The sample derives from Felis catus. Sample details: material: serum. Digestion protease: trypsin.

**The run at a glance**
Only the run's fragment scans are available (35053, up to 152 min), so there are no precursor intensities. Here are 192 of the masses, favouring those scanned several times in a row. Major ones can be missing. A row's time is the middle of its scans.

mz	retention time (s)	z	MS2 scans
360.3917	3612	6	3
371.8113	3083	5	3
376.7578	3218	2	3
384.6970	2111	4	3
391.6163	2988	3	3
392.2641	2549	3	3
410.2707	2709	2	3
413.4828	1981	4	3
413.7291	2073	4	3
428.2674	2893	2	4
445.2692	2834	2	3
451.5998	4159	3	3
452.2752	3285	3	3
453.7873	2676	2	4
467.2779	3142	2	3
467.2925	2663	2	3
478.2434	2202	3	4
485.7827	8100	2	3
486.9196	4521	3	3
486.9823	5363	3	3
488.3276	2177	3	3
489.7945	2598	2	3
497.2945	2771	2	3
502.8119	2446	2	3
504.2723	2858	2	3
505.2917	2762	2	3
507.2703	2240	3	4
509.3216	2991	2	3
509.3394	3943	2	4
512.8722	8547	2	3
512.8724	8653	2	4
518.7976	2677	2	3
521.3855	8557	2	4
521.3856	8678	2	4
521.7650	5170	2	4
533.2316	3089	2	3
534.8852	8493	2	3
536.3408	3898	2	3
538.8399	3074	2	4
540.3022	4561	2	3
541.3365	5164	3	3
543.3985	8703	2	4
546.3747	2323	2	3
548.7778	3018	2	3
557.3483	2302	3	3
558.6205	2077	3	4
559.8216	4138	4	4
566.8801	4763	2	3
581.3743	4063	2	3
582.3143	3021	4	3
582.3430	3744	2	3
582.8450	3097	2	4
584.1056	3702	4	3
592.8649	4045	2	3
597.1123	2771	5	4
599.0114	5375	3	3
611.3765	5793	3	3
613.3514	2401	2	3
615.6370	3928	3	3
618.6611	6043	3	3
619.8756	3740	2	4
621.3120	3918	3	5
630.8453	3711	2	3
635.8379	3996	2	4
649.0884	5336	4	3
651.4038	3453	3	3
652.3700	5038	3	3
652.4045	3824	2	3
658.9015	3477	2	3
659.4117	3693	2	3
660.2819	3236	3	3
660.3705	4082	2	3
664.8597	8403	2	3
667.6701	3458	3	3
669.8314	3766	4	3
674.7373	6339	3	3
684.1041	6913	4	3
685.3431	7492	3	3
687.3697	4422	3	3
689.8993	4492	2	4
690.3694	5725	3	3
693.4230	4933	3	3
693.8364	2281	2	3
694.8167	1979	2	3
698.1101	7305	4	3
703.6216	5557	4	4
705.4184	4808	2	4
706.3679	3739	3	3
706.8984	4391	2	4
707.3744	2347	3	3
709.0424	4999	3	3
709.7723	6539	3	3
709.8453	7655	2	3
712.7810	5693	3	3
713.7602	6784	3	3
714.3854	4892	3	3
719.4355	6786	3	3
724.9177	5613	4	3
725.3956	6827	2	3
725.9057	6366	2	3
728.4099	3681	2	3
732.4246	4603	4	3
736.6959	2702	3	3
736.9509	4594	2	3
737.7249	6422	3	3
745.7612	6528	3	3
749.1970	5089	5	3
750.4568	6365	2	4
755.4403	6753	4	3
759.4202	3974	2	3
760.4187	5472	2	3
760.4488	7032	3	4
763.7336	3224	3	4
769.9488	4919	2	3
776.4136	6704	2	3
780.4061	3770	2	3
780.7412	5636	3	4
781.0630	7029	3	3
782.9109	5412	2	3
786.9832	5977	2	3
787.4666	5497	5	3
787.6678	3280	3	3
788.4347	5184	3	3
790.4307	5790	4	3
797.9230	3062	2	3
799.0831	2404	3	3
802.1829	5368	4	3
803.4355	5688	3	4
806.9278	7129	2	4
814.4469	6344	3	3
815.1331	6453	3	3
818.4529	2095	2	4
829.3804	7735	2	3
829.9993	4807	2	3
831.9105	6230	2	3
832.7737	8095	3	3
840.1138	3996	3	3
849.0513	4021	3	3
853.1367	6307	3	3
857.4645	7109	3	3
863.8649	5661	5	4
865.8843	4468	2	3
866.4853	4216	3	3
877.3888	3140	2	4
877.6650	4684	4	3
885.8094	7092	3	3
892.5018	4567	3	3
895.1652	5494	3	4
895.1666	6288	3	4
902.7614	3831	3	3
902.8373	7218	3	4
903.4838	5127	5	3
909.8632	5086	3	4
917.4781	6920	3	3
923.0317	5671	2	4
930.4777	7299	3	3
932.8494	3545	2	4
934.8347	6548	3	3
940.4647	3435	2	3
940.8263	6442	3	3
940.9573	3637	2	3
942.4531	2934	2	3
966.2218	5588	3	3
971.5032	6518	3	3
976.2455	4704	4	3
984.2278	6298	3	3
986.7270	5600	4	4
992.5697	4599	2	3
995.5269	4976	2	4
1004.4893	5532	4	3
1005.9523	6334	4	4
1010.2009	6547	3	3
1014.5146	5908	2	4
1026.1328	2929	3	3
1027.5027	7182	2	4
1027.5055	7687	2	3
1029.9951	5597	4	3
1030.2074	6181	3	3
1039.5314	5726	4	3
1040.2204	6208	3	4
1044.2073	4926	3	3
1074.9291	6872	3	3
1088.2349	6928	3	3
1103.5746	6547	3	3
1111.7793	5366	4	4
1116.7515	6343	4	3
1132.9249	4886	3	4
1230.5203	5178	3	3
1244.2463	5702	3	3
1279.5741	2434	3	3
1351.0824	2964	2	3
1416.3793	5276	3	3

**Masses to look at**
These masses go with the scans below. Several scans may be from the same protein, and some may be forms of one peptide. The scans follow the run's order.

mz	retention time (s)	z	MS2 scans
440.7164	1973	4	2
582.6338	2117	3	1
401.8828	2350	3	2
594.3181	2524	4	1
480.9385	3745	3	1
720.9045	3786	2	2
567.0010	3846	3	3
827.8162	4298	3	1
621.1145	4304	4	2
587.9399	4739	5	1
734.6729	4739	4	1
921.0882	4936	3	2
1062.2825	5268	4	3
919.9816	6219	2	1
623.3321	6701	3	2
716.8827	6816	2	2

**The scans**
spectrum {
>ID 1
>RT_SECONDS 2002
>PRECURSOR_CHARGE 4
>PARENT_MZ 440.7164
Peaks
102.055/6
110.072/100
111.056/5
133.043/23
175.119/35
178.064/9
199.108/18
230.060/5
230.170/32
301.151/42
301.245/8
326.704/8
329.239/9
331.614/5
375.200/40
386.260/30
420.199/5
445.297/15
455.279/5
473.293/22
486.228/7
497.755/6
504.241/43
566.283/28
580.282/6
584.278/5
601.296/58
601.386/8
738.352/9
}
Matched peaks: 175.119 (y1 +R) | 375.200 (y3 +AE) | 504.241 (y4 +E) | 601.296 (y5 +P) | 301.151 (y5++) | 738.352 (y6 +H) | 420.199 (y7++ +T) | 601.386 (b4) | 580.282 (b8++) | 486.228 (b11+++ +PEA) | 445.297 (int. SK[TMT6plex]) | 102.055 (immonium E) | 110.072 (immonium H) | 133.043 (immonium C(cam)) | 230.170 (intact tag)
First choice: VGSK[TMT6plex]C[Carbamidomethyl]C[Carbamidomethyl]THPEAER
Chance of being right: 0.99
Protein: Albumin (ALB, P49064)

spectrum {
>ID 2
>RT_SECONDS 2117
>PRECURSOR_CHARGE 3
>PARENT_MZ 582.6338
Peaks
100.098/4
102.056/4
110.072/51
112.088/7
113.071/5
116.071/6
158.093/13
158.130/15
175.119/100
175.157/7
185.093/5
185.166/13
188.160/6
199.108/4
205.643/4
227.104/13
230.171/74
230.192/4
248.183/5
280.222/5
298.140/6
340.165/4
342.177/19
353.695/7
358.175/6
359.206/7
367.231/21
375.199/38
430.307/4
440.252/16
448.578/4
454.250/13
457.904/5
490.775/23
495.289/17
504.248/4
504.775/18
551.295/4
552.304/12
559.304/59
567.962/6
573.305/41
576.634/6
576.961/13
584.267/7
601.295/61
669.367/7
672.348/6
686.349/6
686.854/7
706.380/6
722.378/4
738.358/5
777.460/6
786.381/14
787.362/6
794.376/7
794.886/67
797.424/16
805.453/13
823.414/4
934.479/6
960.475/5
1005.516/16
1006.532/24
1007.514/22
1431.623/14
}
Compared with scan 1, this peptide measures about 13.96 Da lighter. Recurring here: scan 1's y1, y3, y4, y5 and y6. Shifted by that mass, divided by the ion's charge: that scan's b8++ to 573.305 (b5++ here).
Matched peaks: 175.119 (y1 +R) | 375.199 (y3 +AE) | 504.248 (y4 +E) | 601.295 (y5 +P) | 738.358 (y6 +H) | 454.250 (b3++ +[TMT6plex]-K[TMT6plex]C[Carbamidomethyl]C[Carbamidomethyl]) | 504.775 (b4++ +T) | 573.305 (b5++ +H) | 686.349 (b7++ +PE) | 786.381 (b9++ +AE) | 158.093 (y1-NH3) | 358.175 (y3-NH3) | 584.267 (y5-NH3) | 576.634 (prec-H2O+++) | 576.961 (prec-NH3+++) | 298.140 (int. PEA) | 102.056 (immonium E) | 110.072 (immonium H) | 112.088 (immonium R-NH3) | 230.171 (intact tag) | 686.854 (b7++ 13C)
First choice: [TMT6plex]-K[TMT6plex]C[Carbamidomethyl]C[Carbamidomethyl]THPEAER
Chance of being right: 0.99
Protein: Albumin (ALB, P49064)

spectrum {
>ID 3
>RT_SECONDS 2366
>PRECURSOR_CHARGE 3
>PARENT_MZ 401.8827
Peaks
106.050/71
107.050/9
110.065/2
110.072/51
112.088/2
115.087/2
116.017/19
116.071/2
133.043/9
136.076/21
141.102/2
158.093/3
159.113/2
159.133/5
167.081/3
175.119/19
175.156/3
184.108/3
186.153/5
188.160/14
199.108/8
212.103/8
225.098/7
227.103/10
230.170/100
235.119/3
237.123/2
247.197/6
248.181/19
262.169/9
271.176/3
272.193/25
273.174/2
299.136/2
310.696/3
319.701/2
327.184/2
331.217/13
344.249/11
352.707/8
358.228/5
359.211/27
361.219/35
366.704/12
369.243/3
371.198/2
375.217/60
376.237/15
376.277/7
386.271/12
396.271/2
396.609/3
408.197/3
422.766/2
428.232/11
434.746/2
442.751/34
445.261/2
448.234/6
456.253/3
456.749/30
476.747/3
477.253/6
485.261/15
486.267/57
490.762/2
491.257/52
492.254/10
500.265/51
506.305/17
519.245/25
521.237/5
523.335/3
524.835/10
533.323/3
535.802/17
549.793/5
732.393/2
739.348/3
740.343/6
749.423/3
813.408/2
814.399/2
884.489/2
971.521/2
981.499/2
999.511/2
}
Matched peaks: 106.050 (y1 +S) | 386.271 (b1 +[TMT6plex]-R) | 523.335 (b2 +H) | 262.169 (b2++) | 310.696 (b3++ +P) | 749.423 (b4 +E) | 375.217 (b4++) | 456.749 (b5++ +Y) | 999.511 (b6 +S) | 500.265 (b6++) | 549.793 (b7++ +V) | 506.305 (b2-NH3) | 732.393 (b4-NH3) | 366.704 (b4-NH3++) | 448.234 (b5-NH3++) | 981.499 (b6-H2O) | 491.257 (b6-H2O++) | 971.521 (a6) | 110.072 (immonium H) | 112.088 (immonium R-NH3) | 136.076 (immonium Y) | 230.170 (intact tag)
First choice: [TMT6plex]-RHPEYSVS
Chance of being right: 0.99
Protein: Albumin (ALB, P49064)

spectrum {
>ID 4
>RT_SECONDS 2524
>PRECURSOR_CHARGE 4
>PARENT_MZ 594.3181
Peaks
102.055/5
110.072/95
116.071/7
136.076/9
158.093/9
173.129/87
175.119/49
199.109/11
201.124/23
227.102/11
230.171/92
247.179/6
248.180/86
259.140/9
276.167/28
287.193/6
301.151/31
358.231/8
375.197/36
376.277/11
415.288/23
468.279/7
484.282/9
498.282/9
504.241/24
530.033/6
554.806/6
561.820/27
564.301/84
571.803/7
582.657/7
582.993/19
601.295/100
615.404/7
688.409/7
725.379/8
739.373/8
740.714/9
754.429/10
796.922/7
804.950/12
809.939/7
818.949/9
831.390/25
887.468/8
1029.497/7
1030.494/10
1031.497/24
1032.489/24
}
Relative to scan 1, the neutral mass is about 614.41 Da heavier. Shared peaks include that scan's y1, y3, y4, y5 and y5++.
Matched peaks: 175.119 (y1 +R) | 375.197 (y3 +AE) | 504.241 (y4 +E) | 601.295 (y5 +P) | 301.151 (y5++) | 530.033 (y14++++) | 725.379 (y15+++ +G) | 201.124 (b2 +SL) | 615.404 (b4 +GK[TMT6plex]) | 688.409 (b9++) | 818.949 (b11++ +C[Carbamidomethyl]T) | 158.093 (y1-NH3) | 809.939 (b11-H2O++) | 173.129 (a2) | 199.109 (int. PE-CO) | 227.102 (int. PE) | 415.288 (int. GK[TMT6plex]) | 102.055 (immonium E) | 110.072 (immonium H) | 230.171 (intact tag)
First choice: SLGK[TMT6plex]VGSK[TMT6plex]C[Carbamidomethyl]C[Carbamidomethyl]THPEAER
Chance of being right: 0.99
Protein: Albumin (ALB, P49064)

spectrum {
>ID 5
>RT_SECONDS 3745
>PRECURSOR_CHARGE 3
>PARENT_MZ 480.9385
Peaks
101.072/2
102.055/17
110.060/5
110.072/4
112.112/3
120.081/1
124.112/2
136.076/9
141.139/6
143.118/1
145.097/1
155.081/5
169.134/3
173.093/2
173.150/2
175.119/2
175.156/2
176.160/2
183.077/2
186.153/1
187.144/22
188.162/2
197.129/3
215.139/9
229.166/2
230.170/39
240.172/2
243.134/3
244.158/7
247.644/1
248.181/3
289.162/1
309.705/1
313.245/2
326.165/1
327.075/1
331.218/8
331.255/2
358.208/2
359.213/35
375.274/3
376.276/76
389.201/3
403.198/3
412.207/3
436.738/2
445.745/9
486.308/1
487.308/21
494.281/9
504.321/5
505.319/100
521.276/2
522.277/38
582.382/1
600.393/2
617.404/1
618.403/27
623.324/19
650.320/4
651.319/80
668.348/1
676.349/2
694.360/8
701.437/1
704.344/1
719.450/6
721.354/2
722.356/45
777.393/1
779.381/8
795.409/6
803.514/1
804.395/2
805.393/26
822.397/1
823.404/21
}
Matched peaks: 376.276 (y1 +K[TMT6plex]) | 505.319 (y2 +E) | 618.403 (y3 +L) | 309.705 (y3++) | 719.450 (y4 +T) | 359.213 (b1 +[TMT6plex]-E) | 522.277 (b2 +Y) | 651.319 (b3 +E) | 722.356 (b4 +A) | 823.404 (b5 +T) | 487.308 (y2-H2O) | 244.158 (y2-H2O++) | 600.393 (y3-H2O) | 701.437 (y4-H2O) | 704.344 (b4-H2O) | 805.393 (b5-H2O) | 331.218 (a1) | 494.281 (a2) | 623.324 (a3) | 694.360 (a4) | 795.409 (a5) | 145.097 (int. AT-CO) | 155.081 (int. AT-H2O) | 173.093 (int. AT) | 187.144 (int. TL-CO) | 197.129 (int. TL-H2O) | 215.139 (int. TL) | 243.134 (int. LE) | 102.055 (immonium E) | 136.076 (immonium Y) | 230.170 (intact tag)
First choice: [TMT6plex]-EYEATLEK[TMT6plex]
Chance of being right: 0.99
Protein: Albumin (ALB, P49064)

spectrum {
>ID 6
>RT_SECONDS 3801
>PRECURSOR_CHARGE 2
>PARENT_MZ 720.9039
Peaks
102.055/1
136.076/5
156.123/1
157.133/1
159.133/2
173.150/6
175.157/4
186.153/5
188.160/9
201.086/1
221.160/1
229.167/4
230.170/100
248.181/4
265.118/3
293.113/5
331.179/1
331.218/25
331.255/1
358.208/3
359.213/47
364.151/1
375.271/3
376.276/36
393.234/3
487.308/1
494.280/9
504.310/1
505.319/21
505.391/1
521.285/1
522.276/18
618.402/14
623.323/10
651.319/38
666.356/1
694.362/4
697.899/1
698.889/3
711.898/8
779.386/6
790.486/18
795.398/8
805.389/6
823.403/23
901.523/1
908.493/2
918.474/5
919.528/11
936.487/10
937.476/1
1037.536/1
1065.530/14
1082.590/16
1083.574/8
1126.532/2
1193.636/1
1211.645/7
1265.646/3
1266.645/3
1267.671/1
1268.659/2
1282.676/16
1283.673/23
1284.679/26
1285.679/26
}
Same neutral mass as scan 5, at another charge. Recurring here: that scan's b1, b2, b3, b5, y1, y2 and y3.
Matched peaks: 376.276 (y1 +K[TMT6plex]) | 505.319 (y2 +E) | 618.402 (y3 +L) | 790.486 (y5 +AT) | 919.528 (y6 +E) | 1082.590 (y7 +Y) | 359.213 (b1 +[TMT6plex]-E) | 522.276 (b2 +Y) | 651.319 (b3 +E) | 823.403 (b5 +AT) | 936.487 (b6 +L) | 1065.530 (b7 +E) | 487.308 (y2-H2O) | 901.523 (y6-H2O) | 805.389 (b5-H2O) | 918.474 (b6-H2O) | 331.218 (a1) | 494.280 (a2) | 623.323 (a3) | 908.493 (a6) | 1037.536 (a7) | 711.898 (prec-H2O++) | 201.086 (int. EA) | 265.118 (int. YE-CO) | 293.113 (int. YE) | 364.151 (int. YEA) | 102.055 (immonium E) | 136.076 (immonium Y) | 230.170 (intact tag)
First choice: [TMT6plex]-EYEATLEK[TMT6plex]
Chance of being right: 0.99
Protein: Albumin (ALB, P49064)

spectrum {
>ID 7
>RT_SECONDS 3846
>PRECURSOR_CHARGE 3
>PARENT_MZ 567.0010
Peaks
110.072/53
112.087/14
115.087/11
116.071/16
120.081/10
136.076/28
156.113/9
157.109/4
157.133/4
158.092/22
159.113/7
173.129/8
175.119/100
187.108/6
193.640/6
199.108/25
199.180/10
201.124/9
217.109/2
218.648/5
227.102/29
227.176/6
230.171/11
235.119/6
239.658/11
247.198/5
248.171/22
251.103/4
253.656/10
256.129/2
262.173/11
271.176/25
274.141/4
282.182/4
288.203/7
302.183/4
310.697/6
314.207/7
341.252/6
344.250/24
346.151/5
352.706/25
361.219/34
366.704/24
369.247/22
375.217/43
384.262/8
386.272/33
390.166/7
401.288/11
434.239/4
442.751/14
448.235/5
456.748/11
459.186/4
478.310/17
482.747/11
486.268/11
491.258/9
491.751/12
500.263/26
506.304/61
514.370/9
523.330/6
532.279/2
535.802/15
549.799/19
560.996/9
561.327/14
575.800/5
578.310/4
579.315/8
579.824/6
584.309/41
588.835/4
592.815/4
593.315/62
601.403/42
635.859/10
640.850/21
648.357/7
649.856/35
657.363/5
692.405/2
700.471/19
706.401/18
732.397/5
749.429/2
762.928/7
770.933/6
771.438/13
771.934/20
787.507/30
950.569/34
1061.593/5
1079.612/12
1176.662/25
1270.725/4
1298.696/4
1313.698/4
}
Compared with scan 3, the neutral mass is about 495.35 Da heavier. Shared peaks include that scan's b1, b2, b3++, b4, b4++, b5++, b6++ and b7++. Shifted by that mass: scan 3's y1 to 601.403 (y5 here).
Matched peaks: 175.119 (y1 +R) | 288.203 (y2 +L) | 401.288 (y3 +L) | 514.370 (y4 +L) | 601.403 (y5 +S) | 700.471 (y6 +V) | 787.507 (y7 +S) | 950.569 (y8 +Y) | 1079.612 (y9 +E) | 1176.662 (y10 +P) | 588.835 (y10++) | 657.363 (y11++ +H) | 386.272 (b1 +[TMT6plex]-R) | 193.640 (b1++) | 523.330 (b2 +H) | 310.697 (b3++ +P) | 749.429 (b4 +E) | 375.217 (b4++) | 456.748 (b5++ +Y) | 500.263 (b6++ +S) | 549.799 (b7++ +V) | 593.315 (b8++ +S) | 1298.696 (b9 +L) | 649.856 (b9++) | 706.401 (b10++ +L) | 157.109 (y1-H2O) | 158.092 (y1-NH3) | 271.176 (y2-NH3) | 384.262 (y3-NH3) | 1061.593 (y9-H2O) | 579.824 (y10-H2O++) | 648.357 (y11-H2O++) | 506.304 (b2-NH3) | 253.656 (b2-NH3++) | 302.183 (b3-NH3++) | 732.397 (b4-NH3) | 366.704 (b4-NH3++) | 448.235 (b5-NH3++) | 491.258 (b6-H2O++) | 491.751 (b6-NH3++) | 584.309 (b8-H2O++) | 640.850 (b9-H2O++) | 560.996 (prec-H2O+++) | 561.327 (prec-NH3+++) | 159.113 (int. SV-CO) | 173.129 (int. SL-CO) | 187.108 (int. SV) | 199.108 (int. PE-CO) | 199.180 (int. LL-CO) | 201.124 (int. SL) | 227.102 (int. PE) | 227.176 (int. LL) | 235.119 (int. HP) | 251.103 (int. YS) | 256.129 (int. SVS-H2O) | 274.141 (int. SVS) | 314.207 (int. SLL) | 390.166 (int. PEY) | 110.072 (immonium H) | 112.087 (immonium R-NH3) | 136.076 (immonium Y) | 230.171 (intact tag)
First choice: [TMT6plex]-RHPEYSVSLLLR
Chance of being right: 0.99
Protein: Albumin (ALB, P49064)

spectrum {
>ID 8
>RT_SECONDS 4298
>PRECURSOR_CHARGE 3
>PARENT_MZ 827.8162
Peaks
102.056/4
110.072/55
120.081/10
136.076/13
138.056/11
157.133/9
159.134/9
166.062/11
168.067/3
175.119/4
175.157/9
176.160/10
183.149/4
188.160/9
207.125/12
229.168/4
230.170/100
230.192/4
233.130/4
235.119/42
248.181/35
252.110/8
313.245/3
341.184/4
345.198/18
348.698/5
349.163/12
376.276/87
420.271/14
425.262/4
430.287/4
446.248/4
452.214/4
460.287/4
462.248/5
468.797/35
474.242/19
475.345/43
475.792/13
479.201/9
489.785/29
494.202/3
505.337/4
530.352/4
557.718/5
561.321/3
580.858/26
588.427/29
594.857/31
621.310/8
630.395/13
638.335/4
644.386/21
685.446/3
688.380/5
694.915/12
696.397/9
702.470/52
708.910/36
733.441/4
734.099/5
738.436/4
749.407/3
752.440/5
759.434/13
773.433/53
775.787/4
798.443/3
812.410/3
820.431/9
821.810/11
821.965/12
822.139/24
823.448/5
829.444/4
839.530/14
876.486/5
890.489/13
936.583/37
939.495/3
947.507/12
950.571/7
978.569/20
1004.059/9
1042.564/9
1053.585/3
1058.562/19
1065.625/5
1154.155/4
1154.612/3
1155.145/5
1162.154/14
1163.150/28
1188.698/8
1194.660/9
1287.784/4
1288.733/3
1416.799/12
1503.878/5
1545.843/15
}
Matched peaks: 376.276 (y1 +K[TMT6plex]) | 475.345 (y2 +V) | 588.427 (y3 +L) | 702.470 (y4 +N) | 839.530 (y5 +H) | 420.271 (y5++) | 936.583 (y6 +P) | 468.797 (y6++) | 1065.625 (y7 +E) | 1194.660 (y8 +E) | 1503.878 (y11 +PLV) | 752.440 (y11++) | 345.198 (b1 +[TMT6plex]-D) | 474.242 (b2 +E) | 621.310 (b3 +F) | 978.569 (b4 +K[TMT6plex]) | 489.785 (b4++) | 1188.698 (b6 +PL) | 594.857 (b6++) | 1287.784 (b7 +V) | 644.386 (b7++) | 1416.799 (b8 +E) | 708.910 (b8++) | 1545.843 (b9 +E) | 773.433 (b9++) | 821.965 (b10++ +P) | 890.489 (b11++ +H) | 947.507 (b12++ +N) | 1004.059 (b13++ +L) | 1053.585 (b14++ +V) | 685.446 (y4-NH3) | 460.287 (y6-NH3++) | 694.915 (y10-H2O++) | 446.248 (a2) | 950.571 (a4) | 821.810 (prec-H2O+++) | 822.139 (prec-NH3+++) | 207.125 (int. PH-CO) | 235.119 (int. PH) | 252.110 (int. HN) | 349.163 (int. PHN) | 462.248 (int. PHNL) | 505.337 (int. FK[TMT6plex]) | 102.056 (immonium E) | 110.072 (immonium H) | 120.081 (immonium F) | 230.170 (intact tag)
First choice: [TMT6plex]-DEFK[TMT6plex]PLVEEPHNLVK[TMT6plex]
Chance of being right: 0.99
Protein: Albumin (ALB, P49064)

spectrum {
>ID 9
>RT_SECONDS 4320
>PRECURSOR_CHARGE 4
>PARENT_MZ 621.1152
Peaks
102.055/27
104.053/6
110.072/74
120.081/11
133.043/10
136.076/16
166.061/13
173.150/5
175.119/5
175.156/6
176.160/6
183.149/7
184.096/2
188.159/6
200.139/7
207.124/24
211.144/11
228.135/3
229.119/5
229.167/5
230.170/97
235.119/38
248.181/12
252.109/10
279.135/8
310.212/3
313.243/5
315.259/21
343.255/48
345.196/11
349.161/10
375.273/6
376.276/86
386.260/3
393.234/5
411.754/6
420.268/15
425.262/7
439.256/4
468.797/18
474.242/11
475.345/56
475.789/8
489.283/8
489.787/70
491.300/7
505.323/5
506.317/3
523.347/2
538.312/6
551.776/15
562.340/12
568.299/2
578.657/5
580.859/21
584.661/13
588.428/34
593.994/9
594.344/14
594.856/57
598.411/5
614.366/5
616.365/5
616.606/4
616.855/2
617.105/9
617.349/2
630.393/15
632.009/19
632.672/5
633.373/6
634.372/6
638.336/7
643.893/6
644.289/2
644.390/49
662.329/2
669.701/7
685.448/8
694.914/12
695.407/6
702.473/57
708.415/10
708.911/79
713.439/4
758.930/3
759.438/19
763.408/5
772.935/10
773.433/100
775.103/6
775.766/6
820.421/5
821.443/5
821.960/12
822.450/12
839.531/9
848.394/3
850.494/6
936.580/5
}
Same neutral mass as scan 8, in a different charge state and at about the same time. Recurring here: that scan's y1, y2, y3, y4, y5, y5++, y6 and y6++.
Matched peaks: 376.276 (y1 +K[TMT6plex]) | 475.345 (y2 +V) | 588.428 (y3 +L) | 702.473 (y4 +N) | 839.531 (y5 +H) | 420.268 (y5++) | 936.580 (y6 +P) | 468.797 (y6++) | 345.196 (b1 +[TMT6plex]-D) | 474.242 (b2 +E) | 489.787 (b4++ +FK[TMT6plex]) | 538.312 (b5++ +P) | 594.856 (b6++ +L) | 644.390 (b7++ +V) | 708.911 (b8++ +E) | 773.433 (b9++ +E) | 821.960 (b10++ +P) | 593.994 (b11+++ +H) | 632.009 (b12+++ +N) | 669.701 (b13+++ +L) | 685.448 (y4-NH3) | 411.754 (y5-NH3++) | 694.914 (y10-H2O++) | 695.407 (y10-NH3++) | 616.606 (prec-H2O++++) | 616.855 (prec-NH3++++) | 183.149 (int. PL-CO) | 200.139 (int. NL-CO) | 207.124 (int. PH-CO) | 211.144 (int. PL) | 228.135 (int. NL) | 229.119 (int. VE) | 235.119 (int. PH) | 252.109 (int. HN) | 310.212 (int. PLV) | 349.161 (int. PHN) | 439.256 (int. PLVE) | 568.299 (int. PLVEE) | 102.055 (immonium E) | 110.072 (immonium H) | 120.081 (immonium F) | 230.170 (intact tag)
First choice: [TMT6plex]-DEFK[TMT6plex]PLVEEPHNLVK[TMT6plex]
Chance of being right: 0.99
Protein: Albumin (ALB, P49064)

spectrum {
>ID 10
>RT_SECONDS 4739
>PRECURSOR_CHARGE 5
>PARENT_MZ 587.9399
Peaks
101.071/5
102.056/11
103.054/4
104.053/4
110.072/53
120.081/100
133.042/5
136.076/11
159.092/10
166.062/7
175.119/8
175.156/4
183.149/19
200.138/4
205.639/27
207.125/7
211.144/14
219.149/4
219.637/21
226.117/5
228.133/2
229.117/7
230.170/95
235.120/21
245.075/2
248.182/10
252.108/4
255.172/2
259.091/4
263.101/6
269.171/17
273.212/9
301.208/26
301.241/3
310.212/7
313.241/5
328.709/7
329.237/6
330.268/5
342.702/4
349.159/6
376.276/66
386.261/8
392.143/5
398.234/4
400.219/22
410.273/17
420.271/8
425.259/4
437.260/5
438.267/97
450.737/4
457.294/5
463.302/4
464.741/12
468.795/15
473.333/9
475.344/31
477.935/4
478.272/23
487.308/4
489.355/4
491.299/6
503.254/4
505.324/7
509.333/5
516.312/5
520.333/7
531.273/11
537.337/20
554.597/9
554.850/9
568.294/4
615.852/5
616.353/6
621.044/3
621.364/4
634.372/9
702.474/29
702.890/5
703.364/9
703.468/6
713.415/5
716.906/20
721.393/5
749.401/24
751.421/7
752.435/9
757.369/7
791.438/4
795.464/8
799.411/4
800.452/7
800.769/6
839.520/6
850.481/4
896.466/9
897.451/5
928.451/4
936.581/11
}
Relative to scan 9, this peptide measures about 454.23 Da heavier. The peaks in common include that scan's y1, y2, y4, y5, y5++, y6 and y6++. Moved by the same mass, divided by the ion's charge: scan 9's b4++ to 716.906 (b8++ here).
Matched peaks: 376.276 (y1 +K[TMT6plex]) | 475.344 (y2 +V) | 702.474 (y4 +NL) | 839.520 (y5 +H) | 420.271 (y5++) | 936.581 (y6 +P) | 468.795 (y6++) | 752.435 (y11++) | 621.044 (y12+++ +K[TMT6plex]) | 751.421 (y15+++ +DEF) | 800.452 (y16+++ +F) | 301.208 (b1 +[TMT6plex]-A) | 438.267 (b2 +H) | 219.637 (b2++) | 537.337 (b3 +V) | 269.171 (b3++) | 342.702 (b4++ +F) | 400.219 (b5++ +D) | 464.741 (b6++ +E) | 716.906 (b8++ +FK[TMT6plex]) | 478.272 (b8+++) | 273.212 (a1) | 410.273 (a2) | 509.333 (a3) | 183.149 (int. PL-CO) | 200.138 (int. NL-CO) | 207.125 (int. PH-CO) | 211.144 (int. PL) | 228.133 (int. NL) | 229.117 (int. VE) | 235.120 (int. PH) | 245.075 (int. DE) | 252.108 (int. HN) | 259.091 (int. EE) | 263.101 (int. FD) | 310.212 (int. PLV) | 349.159 (int. PHN) | 392.143 (int. FDE) | 568.294 (int. PLVEE) | 634.372 (int. EFK[TMT6plex]) | 749.401 (int. DEFK[TMT6plex]) | 102.056 (immonium E) | 110.072 (immonium H) | 120.081 (immonium F) | 230.170 (intact tag)
First choice: [TMT6plex]-AHVFDEFK[TMT6plex]PLVEEPHNLVK[TMT6plex]
Chance of being right: 0.99
Protein: Albumin (ALB, P49064)

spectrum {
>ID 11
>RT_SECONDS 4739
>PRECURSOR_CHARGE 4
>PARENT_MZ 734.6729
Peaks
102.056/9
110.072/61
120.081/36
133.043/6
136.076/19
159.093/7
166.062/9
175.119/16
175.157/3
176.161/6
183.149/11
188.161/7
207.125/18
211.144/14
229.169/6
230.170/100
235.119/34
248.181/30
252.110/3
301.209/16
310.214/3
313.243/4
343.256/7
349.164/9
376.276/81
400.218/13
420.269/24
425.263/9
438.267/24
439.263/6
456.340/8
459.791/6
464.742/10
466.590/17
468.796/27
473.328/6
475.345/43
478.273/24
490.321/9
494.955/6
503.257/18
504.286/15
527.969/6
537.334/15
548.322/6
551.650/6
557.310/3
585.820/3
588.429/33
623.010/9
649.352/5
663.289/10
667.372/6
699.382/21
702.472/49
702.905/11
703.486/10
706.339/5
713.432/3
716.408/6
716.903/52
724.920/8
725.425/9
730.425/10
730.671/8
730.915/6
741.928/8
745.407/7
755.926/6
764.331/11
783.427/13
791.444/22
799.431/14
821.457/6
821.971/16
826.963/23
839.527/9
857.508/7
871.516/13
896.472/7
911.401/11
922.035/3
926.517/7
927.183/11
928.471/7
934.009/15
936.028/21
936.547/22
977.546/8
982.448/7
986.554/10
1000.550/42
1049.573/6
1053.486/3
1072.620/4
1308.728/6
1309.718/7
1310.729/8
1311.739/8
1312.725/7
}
The same neutral mass as scan 10, at another charge and at about the same time. The peaks in common include that scan's b8++, b8+++, y1, y2, y4, y5, y5++ and y6++.
Matched peaks: 376.276 (y1 +K[TMT6plex]) | 475.345 (y2 +V) | 588.429 (y3 +L) | 702.472 (y4 +N) | 839.527 (y5 +H) | 420.269 (y5++) | 468.796 (y6++ +P) | 301.209 (b1 +[TMT6plex]-A) | 438.267 (b2 +H) | 537.334 (b3 +V) | 799.431 (b5 +FD) | 400.218 (b5++) | 928.471 (b6 +E) | 464.742 (b6++) | 716.903 (b8++ +FK[TMT6plex]) | 478.273 (b8+++) | 821.971 (b10++ +PL) | 548.322 (b10+++) | 871.516 (b11++ +V) | 936.028 (b12++ +E) | 1000.550 (b13++ +E) | 667.372 (b13+++) | 745.407 (b15+++ +PH) | 783.427 (b16+++ +N) | 1309.718 (y18-NH3++) | 183.149 (int. PL-CO) | 207.125 (int. PH-CO) | 211.144 (int. PL) | 235.119 (int. PH) | 252.110 (int. HN) | 310.214 (int. PLV) | 349.164 (int. PHN) | 102.056 (immonium E) | 110.072 (immonium H) | 120.081 (immonium F) | 230.170 (intact tag)
First choice: [TMT6plex]-AHVFDEFK[TMT6plex]PLVEEPHNLVK[TMT6plex]
Chance of being right: 0.99
Protein: Albumin (ALB, P49064)

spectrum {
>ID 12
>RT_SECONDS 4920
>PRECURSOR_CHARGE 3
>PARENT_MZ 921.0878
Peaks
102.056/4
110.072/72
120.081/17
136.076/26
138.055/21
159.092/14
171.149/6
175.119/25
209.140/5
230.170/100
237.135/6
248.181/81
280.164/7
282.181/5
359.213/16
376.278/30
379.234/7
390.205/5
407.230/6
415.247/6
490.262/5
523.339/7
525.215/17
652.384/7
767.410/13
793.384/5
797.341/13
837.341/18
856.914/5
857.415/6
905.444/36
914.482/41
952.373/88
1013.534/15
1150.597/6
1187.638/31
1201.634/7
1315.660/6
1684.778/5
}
Matched peaks: 376.278 (y1 +K[TMT6plex]) | 523.339 (y2 +F) | 652.384 (y3 +E) | 767.410 (y4 +D) | 914.482 (y5 +F) | 1013.534 (y6 +V) | 1150.597 (y7 +H) | 856.914 (y12++) | 905.444 (y13++ +P) | 390.205 (b1 +[TMT6plex]-C[Carbamidomethyl]) | 837.341 (b5) | 952.373 (b6 +D) | 209.140 (int. HV-CO) | 237.135 (int. HV) | 102.056 (immonium E) | 110.072 (immonium H) | 120.081 (immonium F) | 136.076 (immonium Y) | 230.170 (intact tag) | 857.415 (y12++ 13C)
First choice: [TMT6plex]-C[Carbamidomethyl]C[Carbamidomethyl]ATDDPPAC[Carbamidomethyl]YAHVFDEFK[TMT6plex]
Chance of being right: 0.99
Protein: Albumin (ALB, P49064)

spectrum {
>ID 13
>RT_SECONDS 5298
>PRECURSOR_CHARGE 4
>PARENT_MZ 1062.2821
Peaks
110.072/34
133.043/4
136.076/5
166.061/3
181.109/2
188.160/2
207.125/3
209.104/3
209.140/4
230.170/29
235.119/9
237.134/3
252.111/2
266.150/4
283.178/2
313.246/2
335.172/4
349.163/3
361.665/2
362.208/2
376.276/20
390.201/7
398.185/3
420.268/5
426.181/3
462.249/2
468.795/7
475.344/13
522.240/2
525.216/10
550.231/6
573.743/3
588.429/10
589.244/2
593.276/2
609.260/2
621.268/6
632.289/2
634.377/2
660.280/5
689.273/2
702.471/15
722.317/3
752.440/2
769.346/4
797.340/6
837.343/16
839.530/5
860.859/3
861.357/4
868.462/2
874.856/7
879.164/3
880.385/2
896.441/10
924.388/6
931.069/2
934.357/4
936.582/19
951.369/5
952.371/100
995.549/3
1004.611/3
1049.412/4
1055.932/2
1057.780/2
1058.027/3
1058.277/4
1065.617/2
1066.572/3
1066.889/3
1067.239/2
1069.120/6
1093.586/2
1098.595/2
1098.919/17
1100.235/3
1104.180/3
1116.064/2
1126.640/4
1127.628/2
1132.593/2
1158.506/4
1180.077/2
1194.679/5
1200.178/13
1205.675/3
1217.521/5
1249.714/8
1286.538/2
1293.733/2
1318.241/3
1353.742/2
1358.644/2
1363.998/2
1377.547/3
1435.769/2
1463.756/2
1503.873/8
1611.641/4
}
Against scan 10, this peptide measures about 1310.44 Da heavier. Recurring here: scan 10's y1, y2, y4, y5, y5++, y6, y6++ and y11++. Shifted by that mass, divided by the ion's charge: scan 10's b1 to 1611.641 (b12 here), b2++ to 874.856 (b13++ here), b3++ to 924.388 (b14++ here).
Matched peaks: 376.276 (y1 +K[TMT6plex]) | 475.344 (y2 +V) | 588.429 (y3 +L) | 702.471 (y4 +N) | 839.530 (y5 +H) | 420.268 (y5++) | 936.582 (y6 +P) | 468.795 (y6++) | 1065.617 (y7 +E) | 1194.679 (y8 +E) | 1293.733 (y9 +V) | 1503.873 (y11 +PL) | 752.440 (y11++) | 931.069 (y12++ +K[TMT6plex]) | 1004.611 (y13++ +F) | 1069.120 (y14++ +E) | 1126.640 (y15++ +D) | 1200.178 (y16++ +F) | 1249.714 (y17++ +V) | 1318.241 (y18++ +H) | 879.164 (y18+++) | 1066.572 (y23+++) | 1098.919 (y24+++ +P) | 390.201 (b1 +[TMT6plex]-C[Carbamidomethyl]) | 550.231 (b2 +C[Carbamidomethyl]) | 621.268 (b3 +A) | 722.317 (b4 +T) | 837.343 (b5 +D) | 952.371 (b6 +D) | 1217.521 (b9 +PPA) | 1377.547 (b10 +C[Carbamidomethyl]) | 1611.641 (b12 +YA) | 874.856 (b13++ +H) | 924.388 (b14++ +V) | 1104.180 (b24+++) | 934.357 (b6-H2O) | 362.208 (a1) | 522.240 (a2) | 593.276 (a3) | 1057.780 (prec-H2O++++) | 1058.027 (prec-NH3++++) | 181.109 (int. AH-CO) | 207.125 (int. PH-CO) | 209.104 (int. AH) | 209.140 (int. HV-CO) | 235.119 (int. PH) | 237.134 (int. HV) | 252.111 (int. HN) | 266.150 (int. PPA) | 349.163 (int. PHN) | 426.181 (int. PPAC[Carbamidomethyl]) | 462.249 (int. PHNL) | 589.244 (int. PPAC[Carbamidomethyl]Y) | 634.377 (int. EFK[TMT6plex]) | 660.280 (int. PPAC[Carbamidomethyl]YA) | 110.072 (immonium H) | 133.043 (immonium C(cam)) | 136.076 (immonium Y) | 230.170 (intact tag) | 1058.277 (prec-NH3++++ 13C)
First choice: [TMT6plex]-C[Carbamidomethyl]C[Carbamidomethyl]ATDDPPAC[Carbamidomethyl]YAHVFDEFK[TMT6plex]PLVEEPHNLVK[TMT6plex]
Chance of being right: 0.99
Protein: Albumin (ALB, P49064)

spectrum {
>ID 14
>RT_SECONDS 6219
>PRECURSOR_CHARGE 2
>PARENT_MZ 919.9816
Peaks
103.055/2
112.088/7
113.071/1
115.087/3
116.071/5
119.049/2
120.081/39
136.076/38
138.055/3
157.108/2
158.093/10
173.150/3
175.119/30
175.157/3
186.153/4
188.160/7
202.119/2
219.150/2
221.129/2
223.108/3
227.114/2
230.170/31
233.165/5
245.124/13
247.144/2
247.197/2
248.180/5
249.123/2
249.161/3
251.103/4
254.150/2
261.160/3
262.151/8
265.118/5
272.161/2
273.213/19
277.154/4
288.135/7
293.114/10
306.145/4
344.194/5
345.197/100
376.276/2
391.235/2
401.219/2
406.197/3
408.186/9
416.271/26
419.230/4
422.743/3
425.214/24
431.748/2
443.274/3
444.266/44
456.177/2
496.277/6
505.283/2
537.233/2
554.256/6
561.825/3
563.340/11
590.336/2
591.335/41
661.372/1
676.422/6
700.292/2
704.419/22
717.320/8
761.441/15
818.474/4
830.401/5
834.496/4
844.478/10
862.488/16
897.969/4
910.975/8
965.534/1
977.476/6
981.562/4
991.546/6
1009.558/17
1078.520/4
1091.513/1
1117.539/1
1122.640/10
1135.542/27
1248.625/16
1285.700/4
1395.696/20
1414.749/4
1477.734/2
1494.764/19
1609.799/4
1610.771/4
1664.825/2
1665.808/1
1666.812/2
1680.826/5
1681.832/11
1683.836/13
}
Matched peaks: 175.119 (y1 +R) | 262.151 (y2 +S) | 425.214 (y3 +Y) | 554.256 (y4 +E) | 717.320 (y5 +Y) | 830.401 (y6 +L) | 977.476 (y7 +F) | 1078.520 (y8 +T) | 1135.542 (y9 +G) | 1248.625 (y10 +L) | 1395.696 (y11 +F) | 1494.764 (y12 +V) | 345.197 (b1 +[TMT6plex]-D) | 444.266 (b2 +V) | 591.335 (b3 +F) | 704.419 (b4 +L) | 761.441 (b5 +G) | 862.488 (b6 +T) | 1009.558 (b7 +F) | 1122.640 (b8 +L) | 1285.700 (b9 +Y) | 1414.749 (b10 +E) | 157.108 (y1-H2O) | 158.093 (y1-NH3) | 245.124 (y2-NH3) | 408.186 (y3-NH3) | 537.233 (y4-NH3) | 700.292 (y5-NH3) | 1117.539 (y9-H2O) | 1477.734 (y12-NH3) | 844.478 (b6-H2O) | 991.546 (b7-H2O) | 416.271 (a2) | 563.340 (a3) | 676.422 (a4) | 834.496 (a6) | 981.562 (a7) | 910.975 (prec-H2O++) | 219.150 (int. VF-CO) | 221.129 (int. TF-CO) | 223.108 (int. YS-CO) | 233.165 (int. FL-CO) | 247.144 (int. VF) | 249.123 (int. TF) | 249.161 (int. LY-CO) | 251.103 (int. YS) | 254.150 (int. LGT-H2O) | 261.160 (int. FL) | 265.118 (int. YE-CO) | 272.161 (int. LGT) | 277.154 (int. LY) | 288.135 (int. GTF-H2O) | 293.114 (int. YE) | 306.145 (int. GTF) | 406.197 (int. LYE) | 419.230 (int. FLGT) | 456.177 (int. YEY) | 112.088 (immonium R-NH3) | 120.081 (immonium F) | 136.076 (immonium Y) | 230.170 (intact tag)
First choice: [TMT6plex]-DVFLGTFLYEYSR
Chance of being right: 0.99
Protein: Albumin (ALB, P49064)

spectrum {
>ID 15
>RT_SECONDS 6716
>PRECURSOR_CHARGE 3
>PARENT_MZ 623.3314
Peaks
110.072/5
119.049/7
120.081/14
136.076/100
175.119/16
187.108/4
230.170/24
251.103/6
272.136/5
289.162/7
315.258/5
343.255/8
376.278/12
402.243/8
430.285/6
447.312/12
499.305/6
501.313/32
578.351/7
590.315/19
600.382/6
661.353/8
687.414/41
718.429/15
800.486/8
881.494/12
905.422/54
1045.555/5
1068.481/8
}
Matched peaks: 175.119 (y1 +R) | 289.162 (y2 +N) | 402.243 (y3 +L) | 501.313 (y4 +V) | 600.382 (y5 +V) | 687.414 (y6 +S) | 343.255 (b1 +[TMT6plex]-L) | 430.285 (b2 +S) | 590.315 (b3 +C[Carbamidomethyl]) | 661.353 (b4 +A) | 905.422 (b6 +ED) | 1068.481 (b7 +Y) | 272.136 (y2-NH3) | 315.258 (a1) | 187.108 (int. SV) | 136.076 (immonium Y) | 230.170 (intact tag)
First choice: [TMT6plex]-LSC[Carbamidomethyl]AEDYLSVVLNR
Chance of being right: 0.99
Protein: Albumin (ALB, P49064)

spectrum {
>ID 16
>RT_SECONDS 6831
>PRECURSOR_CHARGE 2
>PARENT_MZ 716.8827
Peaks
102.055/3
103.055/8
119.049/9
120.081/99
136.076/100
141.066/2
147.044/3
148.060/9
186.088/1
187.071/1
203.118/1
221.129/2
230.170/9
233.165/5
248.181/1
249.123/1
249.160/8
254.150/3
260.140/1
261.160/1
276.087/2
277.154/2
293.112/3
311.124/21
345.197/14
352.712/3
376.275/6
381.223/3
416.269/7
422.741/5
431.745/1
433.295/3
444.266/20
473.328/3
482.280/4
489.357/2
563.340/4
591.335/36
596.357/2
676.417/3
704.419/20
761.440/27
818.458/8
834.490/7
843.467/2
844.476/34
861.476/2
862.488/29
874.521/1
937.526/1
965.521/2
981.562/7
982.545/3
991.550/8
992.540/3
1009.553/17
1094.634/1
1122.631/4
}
Relative to scan 14, this peptide measures about 406.20 Da lighter. Recurring here: that scan's b1, b2, b3, b4, b5, b6, b7 and b8. Shifted by that mass: scan 14's y4 to 148.060 (y1 here), y5 to 311.124 (y2 here).
Matched peaks: 148.060 (y1 +E) | 311.124 (y2 +Y) | 345.197 (b1 +[TMT6plex]-D) | 444.266 (b2 +V) | 591.335 (b3 +F) | 704.419 (b4 +L) | 761.440 (b5 +G) | 862.488 (b6 +T) | 1009.553 (b7 +F) | 1122.631 (b8 +L) | 293.112 (y2-H2O) | 844.476 (b6-H2O) | 991.550 (b7-H2O) | 416.269 (a2) | 563.340 (a3) | 834.490 (a6) | 981.562 (a7) | 221.129 (int. TF-CO) | 233.165 (int. FL-CO) | 249.123 (int. TF) | 249.160 (int. LY-CO) | 261.160 (int. FL) | 277.154 (int. LY) | 102.055 (immonium E) | 120.081 (immonium F) | 136.076 (immonium Y) | 230.170 (intact tag)
First choice: [TMT6plex]-DVFLGTFLYE
Chance of being right: 0.99
Protein: Albumin (ALB, P49064)

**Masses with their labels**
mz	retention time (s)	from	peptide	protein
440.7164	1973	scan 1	VGSK[TMT6plex]C[Carbamidomethyl]C[Carbamidomethyl]THPEAER	ALB
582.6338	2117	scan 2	[TMT6plex]-K[TMT6plex]C[Carbamidomethyl]C[Carbamidomethyl]THPEAER	ALB
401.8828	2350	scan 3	[TMT6plex]-RHPEYSVS	ALB
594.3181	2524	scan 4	SLGK[TMT6plex]VGSK[TMT6plex]C[Carbamidomethyl]C[Carbamidomethyl]THPEAER	ALB
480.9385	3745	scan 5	[TMT6plex]-EYEATLEK[TMT6plex]	ALB
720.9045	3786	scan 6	[TMT6plex]-EYEATLEK[TMT6plex]	ALB
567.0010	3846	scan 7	[TMT6plex]-RHPEYSVSLLLR	ALB
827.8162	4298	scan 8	[TMT6plex]-DEFK[TMT6plex]PLVEEPHNLVK[TMT6plex]	ALB
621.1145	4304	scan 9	[TMT6plex]-DEFK[TMT6plex]PLVEEPHNLVK[TMT6plex]	ALB
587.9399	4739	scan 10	[TMT6plex]-AHVFDEFK[TMT6plex]PLVEEPHNLVK[TMT6plex]	ALB
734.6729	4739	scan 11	[TMT6plex]-AHVFDEFK[TMT6plex]PLVEEPHNLVK[TMT6plex]	ALB
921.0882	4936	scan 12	[TMT6plex]-C[Carbamidomethyl]C[Carbamidomethyl]ATDDPPAC[Carbamidomethyl]YAHVFDEFK[TMT6plex]	ALB
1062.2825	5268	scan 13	[TMT6plex]-C[Carbamidomethyl]C[Carbamidomethyl]ATDDPPAC[Carbamidomethyl]YAHVFDEFK[TMT6plex]PLVEEPHNLVK[TMT6plex]	ALB
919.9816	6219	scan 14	[TMT6plex]-DVFLGTFLYEYSR	ALB
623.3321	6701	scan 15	[TMT6plex]-LSC[Carbamidomethyl]AEDYLSVVLNR	ALB
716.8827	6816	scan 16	[TMT6plex]-DVFLGTFLYE	ALB

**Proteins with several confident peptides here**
- Scans 1, 2, 3, 4, 5, 6, 7, 8, 9, 10, 11, 12, 13, 14, 15 and 16: 13 peptides of Albumin (ALB, P49064). These scans cover residues 348-372, 376-413 and 453-483 of its 608 residues.